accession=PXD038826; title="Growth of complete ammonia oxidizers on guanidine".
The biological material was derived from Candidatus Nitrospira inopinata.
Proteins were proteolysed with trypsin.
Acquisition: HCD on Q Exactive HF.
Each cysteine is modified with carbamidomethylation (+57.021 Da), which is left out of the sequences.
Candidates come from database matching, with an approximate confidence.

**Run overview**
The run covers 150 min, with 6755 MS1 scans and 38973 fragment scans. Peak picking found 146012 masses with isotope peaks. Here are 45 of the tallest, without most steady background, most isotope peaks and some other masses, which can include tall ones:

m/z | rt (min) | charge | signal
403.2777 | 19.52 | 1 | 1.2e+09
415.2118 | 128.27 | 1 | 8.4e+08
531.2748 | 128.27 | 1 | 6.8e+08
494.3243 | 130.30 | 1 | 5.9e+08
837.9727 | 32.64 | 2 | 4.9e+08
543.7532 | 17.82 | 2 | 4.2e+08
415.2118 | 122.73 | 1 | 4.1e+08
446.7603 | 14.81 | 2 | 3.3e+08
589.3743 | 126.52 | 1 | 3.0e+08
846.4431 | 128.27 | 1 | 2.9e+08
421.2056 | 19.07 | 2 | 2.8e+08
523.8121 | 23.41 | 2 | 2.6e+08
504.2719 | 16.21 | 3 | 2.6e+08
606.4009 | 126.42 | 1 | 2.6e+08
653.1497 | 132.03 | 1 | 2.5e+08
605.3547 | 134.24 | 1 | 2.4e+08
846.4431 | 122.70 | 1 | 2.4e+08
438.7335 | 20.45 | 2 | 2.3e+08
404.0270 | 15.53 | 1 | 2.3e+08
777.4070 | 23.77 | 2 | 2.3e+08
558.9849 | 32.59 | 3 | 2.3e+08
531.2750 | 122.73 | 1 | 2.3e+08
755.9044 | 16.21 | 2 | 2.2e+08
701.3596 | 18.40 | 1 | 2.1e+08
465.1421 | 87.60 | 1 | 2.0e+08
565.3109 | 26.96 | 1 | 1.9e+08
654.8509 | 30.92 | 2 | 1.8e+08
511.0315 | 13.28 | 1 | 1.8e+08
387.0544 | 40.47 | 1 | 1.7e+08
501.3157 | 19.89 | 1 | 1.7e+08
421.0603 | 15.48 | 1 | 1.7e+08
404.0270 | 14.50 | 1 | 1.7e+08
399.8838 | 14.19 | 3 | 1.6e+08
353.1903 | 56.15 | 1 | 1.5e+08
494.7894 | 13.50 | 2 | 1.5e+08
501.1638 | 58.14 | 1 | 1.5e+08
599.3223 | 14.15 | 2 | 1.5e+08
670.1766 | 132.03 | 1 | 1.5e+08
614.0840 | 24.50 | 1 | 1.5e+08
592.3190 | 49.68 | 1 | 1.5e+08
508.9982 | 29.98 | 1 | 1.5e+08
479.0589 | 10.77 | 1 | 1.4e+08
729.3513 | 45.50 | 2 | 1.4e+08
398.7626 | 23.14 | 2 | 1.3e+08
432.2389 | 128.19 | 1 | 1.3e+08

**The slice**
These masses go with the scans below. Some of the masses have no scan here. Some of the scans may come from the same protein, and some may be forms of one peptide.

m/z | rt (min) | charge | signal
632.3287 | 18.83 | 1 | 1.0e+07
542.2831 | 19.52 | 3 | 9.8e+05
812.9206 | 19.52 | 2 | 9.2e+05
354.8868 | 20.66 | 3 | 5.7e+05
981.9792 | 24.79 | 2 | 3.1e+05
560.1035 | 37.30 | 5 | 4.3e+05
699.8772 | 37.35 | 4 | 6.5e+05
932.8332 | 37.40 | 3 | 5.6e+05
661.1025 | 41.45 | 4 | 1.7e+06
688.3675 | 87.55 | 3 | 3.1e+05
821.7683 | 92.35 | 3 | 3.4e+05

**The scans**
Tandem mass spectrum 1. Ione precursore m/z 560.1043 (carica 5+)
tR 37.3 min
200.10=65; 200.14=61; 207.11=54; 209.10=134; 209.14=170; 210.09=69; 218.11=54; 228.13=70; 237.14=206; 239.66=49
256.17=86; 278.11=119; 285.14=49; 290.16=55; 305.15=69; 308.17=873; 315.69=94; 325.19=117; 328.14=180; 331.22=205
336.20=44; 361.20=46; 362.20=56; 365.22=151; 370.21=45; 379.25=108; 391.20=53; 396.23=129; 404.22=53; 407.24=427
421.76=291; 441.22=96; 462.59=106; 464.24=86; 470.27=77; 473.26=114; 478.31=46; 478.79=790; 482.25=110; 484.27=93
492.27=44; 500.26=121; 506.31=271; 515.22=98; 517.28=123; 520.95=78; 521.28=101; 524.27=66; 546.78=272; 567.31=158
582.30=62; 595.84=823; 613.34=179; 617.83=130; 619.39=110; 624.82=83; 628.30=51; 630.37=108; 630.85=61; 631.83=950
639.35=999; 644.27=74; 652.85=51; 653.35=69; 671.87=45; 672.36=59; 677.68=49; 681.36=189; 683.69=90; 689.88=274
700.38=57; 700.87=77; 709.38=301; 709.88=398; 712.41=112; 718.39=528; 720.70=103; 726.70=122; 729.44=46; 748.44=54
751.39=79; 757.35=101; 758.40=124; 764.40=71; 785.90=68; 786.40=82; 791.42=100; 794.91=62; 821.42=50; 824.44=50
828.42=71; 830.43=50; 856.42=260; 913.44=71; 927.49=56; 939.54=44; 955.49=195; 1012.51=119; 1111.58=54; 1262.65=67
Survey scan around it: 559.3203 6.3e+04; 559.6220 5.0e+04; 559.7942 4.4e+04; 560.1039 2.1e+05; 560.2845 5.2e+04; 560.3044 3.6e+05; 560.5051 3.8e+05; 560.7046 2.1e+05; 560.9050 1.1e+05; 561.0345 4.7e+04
Ranking:
  VAHVVLEGRGDEVGTSAYNLVLGERR (confidence 0.99)
Fragment matches: int(NL-CO) (200.14); int(AH) (209.10); int(HV-CO) (209.14); int(NL) (228.13); int(HV) (237.14); int(YN) (278.11); b3-H2O (290.16); b3 (308.17); y5++ (315.69); y2 (331.22); int(HVV) (336.20); y6++ (365.22); a4 (379.25); int(YNL) (391.20); b4 (407.24); y7++ (421.76); y8-NH3++ (470.27); a5 (478.31); y8++ (478.79); y4-NH3 (500.26); b5 (506.31); y4 (517.28); b11++ (567.31); y10++ (595.84); y5-NH3 (613.34); b6 (619.39); y5 (630.37); y11-NH3++ (630.85); b12++ (631.83); y11++ (639.35); b13-H2O++ (672.36); b13++ (681.36); y19+++ (683.69); y12++ (689.88); b14-H2O++ (700.87); y13-H2O++ (709.38); b14++ (709.88); y6-NH3 (712.41); y13++ (718.39); y20+++ (726.70); y6 (729.44); b7 (748.44); b15-H2O++ (751.39); y21+++ (764.40); b16-H2O++ (794.91); y8-NH3 (939.54); b12 (1262.65)

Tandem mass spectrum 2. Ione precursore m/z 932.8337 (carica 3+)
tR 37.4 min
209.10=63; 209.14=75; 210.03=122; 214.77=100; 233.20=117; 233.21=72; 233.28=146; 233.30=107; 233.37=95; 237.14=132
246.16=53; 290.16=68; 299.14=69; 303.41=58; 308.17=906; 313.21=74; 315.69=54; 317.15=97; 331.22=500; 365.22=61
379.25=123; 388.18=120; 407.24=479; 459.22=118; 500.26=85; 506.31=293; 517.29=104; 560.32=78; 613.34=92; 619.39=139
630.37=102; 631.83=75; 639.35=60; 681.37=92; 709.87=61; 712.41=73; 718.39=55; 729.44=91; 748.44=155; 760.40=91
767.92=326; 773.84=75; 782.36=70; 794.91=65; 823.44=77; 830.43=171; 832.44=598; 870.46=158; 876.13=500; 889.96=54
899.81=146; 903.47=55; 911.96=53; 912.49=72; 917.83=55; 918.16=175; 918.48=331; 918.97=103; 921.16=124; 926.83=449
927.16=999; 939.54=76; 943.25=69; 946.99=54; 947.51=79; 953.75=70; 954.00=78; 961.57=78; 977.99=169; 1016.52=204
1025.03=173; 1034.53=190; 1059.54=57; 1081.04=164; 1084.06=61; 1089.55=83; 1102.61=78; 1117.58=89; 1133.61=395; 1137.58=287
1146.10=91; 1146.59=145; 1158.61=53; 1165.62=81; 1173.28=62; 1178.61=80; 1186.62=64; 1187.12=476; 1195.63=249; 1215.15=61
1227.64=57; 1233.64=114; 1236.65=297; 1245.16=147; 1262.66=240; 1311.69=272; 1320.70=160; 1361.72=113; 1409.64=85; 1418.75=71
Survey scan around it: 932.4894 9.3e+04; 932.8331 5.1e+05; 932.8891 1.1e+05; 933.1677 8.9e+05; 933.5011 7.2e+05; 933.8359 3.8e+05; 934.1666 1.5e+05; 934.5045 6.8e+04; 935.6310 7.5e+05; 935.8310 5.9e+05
The same neutral mass as scan 1, at another charge and at about the same time. The peaks in common include scan 1's y2, y4, y5, y5++, y6, y6++, y11++ and y13++.
Ranking:
  VAHVVLEGRGDEVGTSAYNLVLGERR (confidence 0.99)
Fragment matches: int(AH) (209.10); int(HV-CO) (209.14); int(HV) (237.14); b3-H2O (290.16); b3 (308.17); y2-H2O (313.21); y5++ (315.69); int(GTSA) (317.15); y2 (331.22); y6++ (365.22); a4 (379.25); b4 (407.24); y4-NH3 (500.26); b5 (506.31); y4 (517.29); y9++ (560.32); y5-NH3 (613.34); b6 (619.39); y5 (630.37); b12++ (631.83); y11++ (639.35); b13++ (681.37); b14++ (709.87); y6-NH3 (712.41); y13++ (718.39); y6 (729.44); b7 (748.44); b15++ (760.40); y14++ (767.92); b16-H2O++ (794.91); y15-H2O++ (823.44); b17-H2O++ (830.43); y15++ (832.44); y24+++ (876.13); y16++ (889.96); y25+++ (899.81); b18-H2O++ (911.96); parent-H2O+++ (926.83); parent-NH3+++ (927.16); y8-NH3 (939.54); b9 (961.57); b19++ (977.99); y19-NH3++ (1016.52); y19++ (1025.03); b20++ (1034.53); y20-NH3++ (1081.04); b21++ (1084.06); y20++ (1089.55); y9-NH3 (1102.61); b11 (1133.61); y21-NH3++ (1137.58); y21++ (1146.10); y21++ isotope (1146.59); y22-H2O++ (1186.62); y22-NH3++ (1187.12); y22++ (1195.63); b24++ (1233.64); y23-NH3++ (1236.65); y23++ (1245.16); b12 (1262.66); b25++ (1311.69); b13 (1361.72); b14 (1418.75)

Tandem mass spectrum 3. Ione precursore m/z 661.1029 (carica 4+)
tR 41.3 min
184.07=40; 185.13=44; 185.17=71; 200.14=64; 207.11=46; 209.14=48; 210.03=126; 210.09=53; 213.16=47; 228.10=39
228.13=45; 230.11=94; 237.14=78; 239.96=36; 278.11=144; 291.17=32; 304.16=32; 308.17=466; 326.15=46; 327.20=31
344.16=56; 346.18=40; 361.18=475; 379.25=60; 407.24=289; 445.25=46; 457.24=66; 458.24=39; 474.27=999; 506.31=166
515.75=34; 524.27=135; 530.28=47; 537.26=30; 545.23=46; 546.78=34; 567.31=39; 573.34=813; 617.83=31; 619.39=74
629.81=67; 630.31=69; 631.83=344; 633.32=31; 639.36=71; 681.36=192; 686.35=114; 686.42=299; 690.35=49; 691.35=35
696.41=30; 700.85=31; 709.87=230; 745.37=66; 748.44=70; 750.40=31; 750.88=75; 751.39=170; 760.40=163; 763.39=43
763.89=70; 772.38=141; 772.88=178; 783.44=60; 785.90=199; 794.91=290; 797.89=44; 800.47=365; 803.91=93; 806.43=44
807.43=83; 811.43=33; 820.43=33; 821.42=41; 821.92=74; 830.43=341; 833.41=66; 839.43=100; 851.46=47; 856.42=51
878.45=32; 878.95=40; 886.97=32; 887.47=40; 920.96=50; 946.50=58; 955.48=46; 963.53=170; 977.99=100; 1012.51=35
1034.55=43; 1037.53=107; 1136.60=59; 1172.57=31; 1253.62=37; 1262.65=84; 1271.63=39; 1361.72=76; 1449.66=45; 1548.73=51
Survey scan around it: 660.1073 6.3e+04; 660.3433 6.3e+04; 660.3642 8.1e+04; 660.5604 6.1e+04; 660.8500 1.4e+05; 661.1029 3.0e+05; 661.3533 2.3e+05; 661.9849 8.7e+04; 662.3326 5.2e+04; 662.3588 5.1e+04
Ranking:
  VAHVVLEGRGDEVGTSAYNLVLGER as its M+1 isotope (confidence 0.99)
Fragment matches: int(VL-CO) (185.17); int(NL-CO) (200.14); int(HV-CO) (209.14); int(VL) (213.16); int(NL) (228.13); int(HV) (237.14); int(YN) (278.11); y2 (304.16); b3 (308.17); int(NLV) (327.20); y3-NH3 (344.16); y3 (361.18); a4 (379.25); b4 (407.24); y4-NH3 (457.24); y4 (474.27); b5 (506.31); b11++ (567.31); y5 (573.34); b6 (619.39); b12++ (631.83); b13++ (681.36); y6 (686.42); b14++ (709.87); b7 (748.44); b15-H2O++ (751.39); b15++ (760.40); y7-NH3 (783.44); b16-H2O++ (794.91); y7 (800.47); b16++ (803.91); b17-H2O++ (830.43); b17++ (839.43); b18++ (920.96); y8-NH3 (946.50); y8 (963.53); b19++ (977.99); b12 (1262.65); b13 (1361.72)

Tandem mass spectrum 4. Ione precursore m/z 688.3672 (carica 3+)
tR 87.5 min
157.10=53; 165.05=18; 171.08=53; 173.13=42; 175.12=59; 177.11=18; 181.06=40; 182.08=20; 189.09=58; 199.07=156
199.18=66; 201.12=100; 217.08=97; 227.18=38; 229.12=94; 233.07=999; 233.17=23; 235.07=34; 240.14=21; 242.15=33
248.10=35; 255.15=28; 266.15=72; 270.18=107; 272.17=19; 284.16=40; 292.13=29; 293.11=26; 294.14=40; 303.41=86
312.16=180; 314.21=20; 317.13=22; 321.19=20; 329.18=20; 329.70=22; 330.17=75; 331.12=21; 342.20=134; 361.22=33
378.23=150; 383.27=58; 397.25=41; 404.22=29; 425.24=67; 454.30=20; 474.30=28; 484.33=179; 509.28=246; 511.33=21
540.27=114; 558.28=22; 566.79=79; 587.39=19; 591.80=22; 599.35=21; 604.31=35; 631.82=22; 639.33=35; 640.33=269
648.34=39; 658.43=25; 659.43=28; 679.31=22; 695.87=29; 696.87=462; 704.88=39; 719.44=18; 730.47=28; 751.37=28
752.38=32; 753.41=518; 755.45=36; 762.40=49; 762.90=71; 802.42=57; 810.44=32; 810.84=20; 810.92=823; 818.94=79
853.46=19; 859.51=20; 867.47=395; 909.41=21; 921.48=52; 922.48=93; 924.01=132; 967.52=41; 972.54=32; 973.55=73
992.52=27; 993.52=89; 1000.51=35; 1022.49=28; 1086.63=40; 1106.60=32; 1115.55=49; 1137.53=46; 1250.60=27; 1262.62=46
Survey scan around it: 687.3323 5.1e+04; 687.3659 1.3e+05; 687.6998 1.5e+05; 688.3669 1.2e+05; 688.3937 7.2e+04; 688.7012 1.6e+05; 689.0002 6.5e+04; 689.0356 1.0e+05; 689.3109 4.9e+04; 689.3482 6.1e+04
Ranking:
  ESLLDILFDFDRDVLRP (confidence 0.99)
Fragment matches: int(SL-CO) (173.13); a2 (189.09); b2-H2O (199.07); int(LL-CO) (199.18); int(SL) (201.12); b2 (217.08); int(LL) (227.18); int(LD) (229.12); y2-NH3 (255.15); y2 (272.17); b3-H2O (312.16); int(SLL) (314.21); b3 (330.17); int(LLD) (342.20); y6++ (378.23); b4-H2O (425.24); y4 (484.33); y8++ (509.28); b5-H2O (540.27); b5 (558.28); y9++ (566.79); y5 (599.35); y10-NH3++ (631.82); y10++ (640.33); y11++ (696.87); y12++ (753.41); y6 (755.45); y13-NH3++ (802.42); y13++ (810.92); y7-NH3 (853.46); y14++ (867.47); y15++ (924.01); y16++ (967.52); y8-NH3 (1000.51); y9-NH3 (1115.55); y10-NH3 (1262.62)

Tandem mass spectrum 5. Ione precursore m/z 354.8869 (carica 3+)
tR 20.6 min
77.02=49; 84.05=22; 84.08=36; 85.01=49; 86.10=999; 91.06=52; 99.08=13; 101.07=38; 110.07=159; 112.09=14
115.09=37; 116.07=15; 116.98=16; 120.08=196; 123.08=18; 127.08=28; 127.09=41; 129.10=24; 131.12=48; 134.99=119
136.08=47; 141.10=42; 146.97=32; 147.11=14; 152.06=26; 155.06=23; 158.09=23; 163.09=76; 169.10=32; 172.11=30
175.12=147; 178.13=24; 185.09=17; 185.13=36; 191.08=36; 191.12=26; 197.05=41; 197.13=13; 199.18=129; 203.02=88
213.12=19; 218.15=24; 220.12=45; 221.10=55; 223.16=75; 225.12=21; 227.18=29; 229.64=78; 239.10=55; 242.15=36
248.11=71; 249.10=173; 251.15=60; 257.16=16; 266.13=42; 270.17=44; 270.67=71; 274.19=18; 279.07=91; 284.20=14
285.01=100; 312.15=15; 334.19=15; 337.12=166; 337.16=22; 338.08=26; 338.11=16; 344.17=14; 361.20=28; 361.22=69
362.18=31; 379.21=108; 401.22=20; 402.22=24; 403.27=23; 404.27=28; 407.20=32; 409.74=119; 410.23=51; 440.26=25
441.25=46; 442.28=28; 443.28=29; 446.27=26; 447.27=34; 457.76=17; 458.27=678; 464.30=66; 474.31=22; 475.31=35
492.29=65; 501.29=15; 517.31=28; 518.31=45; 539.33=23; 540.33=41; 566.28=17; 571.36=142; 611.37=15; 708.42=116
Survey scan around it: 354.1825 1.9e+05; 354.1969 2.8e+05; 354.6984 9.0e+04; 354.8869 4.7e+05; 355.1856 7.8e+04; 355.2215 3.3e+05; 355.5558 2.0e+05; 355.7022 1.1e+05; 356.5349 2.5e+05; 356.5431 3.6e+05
Ranking:
  LLQHIPSVR (confidence 0.99)
Fragment matches: Imm-Q-NH3 (84.05); Imm-L/I (86.10); Imm-Q (101.07); Imm-H (110.07); Imm-R-NH3 (112.09); y1-NH3 (158.09); y3-H2O++ (172.11); y1 (175.12); int(PS) (185.09); a2 (199.18); int(HI-CO) (223.16); b2 (227.18); y4++ (229.64); int(LQ) (242.15); int(HI) (251.15); y2-NH3 (257.16); int(QH) (266.13); y2 (274.19); y3 (361.22); int(LQH) (379.21); y7-H2O++ (409.74); y7-NH3++ (410.23); y4-H2O (440.26); y4-NH3 (441.25); y4 (458.27); a4 (464.30); b4 (492.29); y5 (571.36); y6 (708.42)

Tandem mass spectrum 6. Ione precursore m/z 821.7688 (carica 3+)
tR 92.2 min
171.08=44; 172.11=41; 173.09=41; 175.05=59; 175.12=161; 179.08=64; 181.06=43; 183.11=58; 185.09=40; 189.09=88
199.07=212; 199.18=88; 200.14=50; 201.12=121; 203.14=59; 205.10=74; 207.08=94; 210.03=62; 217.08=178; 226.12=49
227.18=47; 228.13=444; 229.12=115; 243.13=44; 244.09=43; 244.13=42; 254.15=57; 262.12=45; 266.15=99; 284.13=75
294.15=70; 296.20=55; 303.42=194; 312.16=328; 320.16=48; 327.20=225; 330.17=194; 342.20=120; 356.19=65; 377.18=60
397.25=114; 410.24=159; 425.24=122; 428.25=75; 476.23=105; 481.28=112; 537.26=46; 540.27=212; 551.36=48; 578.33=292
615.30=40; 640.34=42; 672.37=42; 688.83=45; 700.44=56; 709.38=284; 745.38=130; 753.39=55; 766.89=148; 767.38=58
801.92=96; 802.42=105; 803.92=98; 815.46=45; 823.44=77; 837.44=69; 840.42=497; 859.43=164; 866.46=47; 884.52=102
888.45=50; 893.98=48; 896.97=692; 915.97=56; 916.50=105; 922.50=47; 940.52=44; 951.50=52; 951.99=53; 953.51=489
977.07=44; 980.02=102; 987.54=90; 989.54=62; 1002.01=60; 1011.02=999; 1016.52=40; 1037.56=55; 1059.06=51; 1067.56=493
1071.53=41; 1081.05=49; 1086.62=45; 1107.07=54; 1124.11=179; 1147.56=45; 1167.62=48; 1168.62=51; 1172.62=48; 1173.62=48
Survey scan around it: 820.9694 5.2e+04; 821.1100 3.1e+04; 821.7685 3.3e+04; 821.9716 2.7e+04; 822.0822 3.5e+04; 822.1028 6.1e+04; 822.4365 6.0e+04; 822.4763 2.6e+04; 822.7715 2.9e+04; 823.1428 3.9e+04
Relative to scan 4, this peptide measures about 400.20 Da heavier. Shared peaks include scan 4's b2 and b3. Moved by the same mass, divided by the ion's charge: scan 4's y2 to 672.37 (y6 here), y4 to 884.52 (y8 here), y6++ to 578.33 (y10++ here), y8++ to 709.38 (y12++ here), y9++ to 766.89 (y13++ here).
Ranking:
  ESLLDILFDFDRDVLRPDALT (confidence 0.99)
Fragment matches: int(SL-H2O) (183.11); a2 (189.09); b2-H2O (199.07); int(LL-CO) (199.18); int(SL) (201.12); b2 (217.08); int(LL) (227.18); int(LD) (229.12); int(PDA) (284.13); b3-H2O (312.16); b3 (330.17); int(LLD) (342.20); b4-H2O (425.24); b5-H2O (540.27); y10++ (578.33); y6 (672.37); y12++ (709.38); y13++ (766.89); y14++ (840.42); y8 (884.52); y15-NH3++ (888.45); y15++ (896.97); y16++ (953.51); y17-H2O++ (1002.01); y17++ (1011.02); y18-NH3++ (1059.06); y18++ (1067.56); b18-H2O++ (1071.53); b19-H2O++ (1107.07); y19++ (1124.11); y20++ (1167.62); b20++ (1172.62)

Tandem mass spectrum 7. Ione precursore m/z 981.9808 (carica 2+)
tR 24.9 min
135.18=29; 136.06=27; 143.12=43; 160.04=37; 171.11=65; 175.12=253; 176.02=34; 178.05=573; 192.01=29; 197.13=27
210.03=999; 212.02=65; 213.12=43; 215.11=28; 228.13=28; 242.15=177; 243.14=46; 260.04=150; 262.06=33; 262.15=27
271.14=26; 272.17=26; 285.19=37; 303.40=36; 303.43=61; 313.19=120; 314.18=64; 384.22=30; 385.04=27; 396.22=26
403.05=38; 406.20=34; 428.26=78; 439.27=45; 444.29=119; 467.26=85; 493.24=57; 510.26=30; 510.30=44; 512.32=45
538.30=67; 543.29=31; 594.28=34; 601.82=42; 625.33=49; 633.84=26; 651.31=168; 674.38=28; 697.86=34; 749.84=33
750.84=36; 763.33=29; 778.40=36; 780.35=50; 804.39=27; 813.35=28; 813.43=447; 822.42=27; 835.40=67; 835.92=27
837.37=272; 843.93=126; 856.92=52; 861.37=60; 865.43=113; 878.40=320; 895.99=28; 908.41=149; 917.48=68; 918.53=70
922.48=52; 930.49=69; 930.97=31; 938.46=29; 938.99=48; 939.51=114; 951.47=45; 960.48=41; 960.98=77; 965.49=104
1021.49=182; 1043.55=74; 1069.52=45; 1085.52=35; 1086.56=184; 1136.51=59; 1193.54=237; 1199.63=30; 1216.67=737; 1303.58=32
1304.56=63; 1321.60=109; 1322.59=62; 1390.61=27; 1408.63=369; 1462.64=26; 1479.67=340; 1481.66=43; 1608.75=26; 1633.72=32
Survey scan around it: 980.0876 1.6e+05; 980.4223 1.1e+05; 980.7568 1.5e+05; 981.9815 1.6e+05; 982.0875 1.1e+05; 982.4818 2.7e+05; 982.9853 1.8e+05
Ranking: not identified

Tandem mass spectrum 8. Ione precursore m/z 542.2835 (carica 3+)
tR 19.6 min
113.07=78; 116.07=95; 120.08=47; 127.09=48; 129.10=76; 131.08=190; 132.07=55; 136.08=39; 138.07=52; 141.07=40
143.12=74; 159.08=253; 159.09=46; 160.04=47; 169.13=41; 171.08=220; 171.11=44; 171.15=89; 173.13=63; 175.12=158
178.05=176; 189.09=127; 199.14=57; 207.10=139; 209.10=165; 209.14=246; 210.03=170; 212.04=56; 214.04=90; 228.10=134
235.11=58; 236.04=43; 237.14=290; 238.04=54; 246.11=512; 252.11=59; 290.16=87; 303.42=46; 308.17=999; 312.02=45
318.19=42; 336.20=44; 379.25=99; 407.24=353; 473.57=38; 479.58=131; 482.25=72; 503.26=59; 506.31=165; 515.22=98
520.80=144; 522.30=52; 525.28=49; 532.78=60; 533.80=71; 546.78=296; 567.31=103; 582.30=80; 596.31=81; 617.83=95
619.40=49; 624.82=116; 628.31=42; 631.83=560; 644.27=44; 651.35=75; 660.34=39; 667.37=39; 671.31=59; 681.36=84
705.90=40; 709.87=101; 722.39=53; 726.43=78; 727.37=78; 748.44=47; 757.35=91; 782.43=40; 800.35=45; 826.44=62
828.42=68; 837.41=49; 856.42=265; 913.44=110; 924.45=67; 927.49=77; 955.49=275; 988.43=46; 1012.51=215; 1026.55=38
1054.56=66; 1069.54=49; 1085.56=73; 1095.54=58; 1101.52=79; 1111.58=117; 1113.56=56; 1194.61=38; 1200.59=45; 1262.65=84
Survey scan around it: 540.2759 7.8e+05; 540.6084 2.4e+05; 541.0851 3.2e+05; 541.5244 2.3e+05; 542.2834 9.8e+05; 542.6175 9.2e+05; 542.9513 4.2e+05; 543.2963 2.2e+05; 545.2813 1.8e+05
Against scan 2, this peptide measures about 1171.65 Da lighter. Shared peaks include scan 2's b4, b5, b6, b7, b12, b12++, b13++ and b14++.
Ranking:
  VAHVVLEGRGDEVGTS (confidence 0.99)
Fragment matches: a2 (143.12); b2 (171.11); y2-H2O (189.09); y2 (207.10); y3-H2O (246.11); b3-H2O (290.16); b3 (308.17); int(HVV) (336.20); a4 (379.25); b4 (407.24); b5 (506.31); b11++ (567.31); b6 (619.40); b12++ (631.83); b13++ (681.36); b14++ (709.87); b7 (748.44); y10-H2O (988.43); y11-H2O (1101.52); y12-H2O (1200.59); b12 (1262.65)

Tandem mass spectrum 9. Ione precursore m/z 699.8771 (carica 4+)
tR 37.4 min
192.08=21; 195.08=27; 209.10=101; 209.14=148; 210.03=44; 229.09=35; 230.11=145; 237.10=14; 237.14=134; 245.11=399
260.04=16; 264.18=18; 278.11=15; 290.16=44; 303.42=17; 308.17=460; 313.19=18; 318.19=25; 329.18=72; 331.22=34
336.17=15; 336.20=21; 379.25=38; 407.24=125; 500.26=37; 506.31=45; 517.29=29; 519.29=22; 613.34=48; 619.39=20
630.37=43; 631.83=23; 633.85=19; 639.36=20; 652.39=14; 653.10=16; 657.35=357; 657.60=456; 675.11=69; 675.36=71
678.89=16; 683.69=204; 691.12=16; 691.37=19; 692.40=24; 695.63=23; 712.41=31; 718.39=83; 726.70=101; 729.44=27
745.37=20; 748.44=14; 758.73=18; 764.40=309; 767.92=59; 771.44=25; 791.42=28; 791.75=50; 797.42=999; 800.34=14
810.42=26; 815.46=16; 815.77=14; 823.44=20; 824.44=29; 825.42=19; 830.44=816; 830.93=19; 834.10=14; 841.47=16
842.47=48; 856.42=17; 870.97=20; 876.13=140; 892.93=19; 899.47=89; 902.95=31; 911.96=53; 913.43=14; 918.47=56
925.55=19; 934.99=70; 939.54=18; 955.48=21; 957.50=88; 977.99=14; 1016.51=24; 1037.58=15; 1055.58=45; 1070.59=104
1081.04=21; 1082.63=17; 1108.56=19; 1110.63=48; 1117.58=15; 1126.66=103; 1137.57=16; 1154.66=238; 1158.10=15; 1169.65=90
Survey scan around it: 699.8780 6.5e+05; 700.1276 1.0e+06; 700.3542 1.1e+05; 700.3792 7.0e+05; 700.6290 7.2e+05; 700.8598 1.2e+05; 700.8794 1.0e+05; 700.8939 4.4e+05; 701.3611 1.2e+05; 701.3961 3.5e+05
Same neutral mass as scan 2, in a different charge state and at about the same time. The peaks in common include that scan's y2, y4, y5, y6, y11++, y13++, y14++ and y24+++.
Ranking:
  VAHVVLEGRGDEVGTSAYNLVLGERR (confidence 0.99)
Fragment matches: int(AH) (209.10); int(HV-CO) (209.14); int(HV) (237.14); int(YN) (278.11); b3-H2O (290.16); b3 (308.17); y2 (331.22); int(HVV) (336.20); a4 (379.25); b4 (407.24); y4-NH3 (500.26); b5 (506.31); y4 (517.29); y5-NH3 (613.34); b6 (619.39); y5 (630.37); b12++ (631.83); y11++ (639.36); y24++++ (657.35); y24++++ isotope (657.60); y25++++ (675.11); y25++++ isotope (675.36); y19+++ (683.69); parent-NH3++++ (695.63); y6-NH3 (712.41); y13++ (718.39); y20+++ (726.70); y6 (729.44); b7 (748.44); y21+++ (764.40); y14++ (767.92); y22+++ (797.42); y15-H2O++ (823.44); y23+++ (830.44); b17-NH3++ (830.93); y24+++ (876.13); b18-H2O++ (911.96); y17++ (918.47); y8-NH3 (939.54); b19++ (977.99); y19-NH3++ (1016.51); y20-NH3++ (1081.04); y21-NH3++ (1137.57)

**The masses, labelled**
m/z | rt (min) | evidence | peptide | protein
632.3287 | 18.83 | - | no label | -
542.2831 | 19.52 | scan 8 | VAHVVLEGRGDEVGTS | Putative Peptidoglycan-associated lipoprotein (A0A0S4KXL5)
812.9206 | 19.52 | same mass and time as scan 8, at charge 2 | VAHVVLEGRGDEVGTS | Putative Peptidoglycan-associated lipoprotein (A0A0S4KXL5)
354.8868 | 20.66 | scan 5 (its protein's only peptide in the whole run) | LLQHIPSVR | ltaA (rests on one peptide)
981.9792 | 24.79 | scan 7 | no label | -
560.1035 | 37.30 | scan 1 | VAHVVLEGRGDEVGTSAYNLVLGERR | Putative Peptidoglycan-associated lipoprotein (A0A0S4KXL5)
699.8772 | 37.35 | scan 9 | VAHVVLEGRGDEVGTSAYNLVLGERR | Putative Peptidoglycan-associated lipoprotein (A0A0S4KXL5)
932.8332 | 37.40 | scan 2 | VAHVVLEGRGDEVGTSAYNLVLGERR | Putative Peptidoglycan-associated lipoprotein (A0A0S4KXL5)
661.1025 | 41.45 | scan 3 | VAHVVLEGRGDEVGTSAYNLVLGER as its M+1 isotope | Putative Peptidoglycan-associated lipoprotein (A0A0S4KXL5)
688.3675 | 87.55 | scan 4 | ESLLDILFDFDRDVLRP | Putative Peptidoglycan-associated lipoprotein (A0A0S4KXL5)
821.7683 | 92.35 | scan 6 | ESLLDILFDFDRDVLRPDALT | Putative Peptidoglycan-associated lipoprotein (A0A0S4KXL5)

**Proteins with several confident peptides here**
- Scans 1, 2, 3, 4, 6, 8 and 9: 5 peptides of Putative Peptidoglycan-associated lipoprotein (NITINOP_2314, A0A0S4KXL5, Candidatus Nitrospira). These scans cover residues 74-94 and 108-133 of its 182 residues.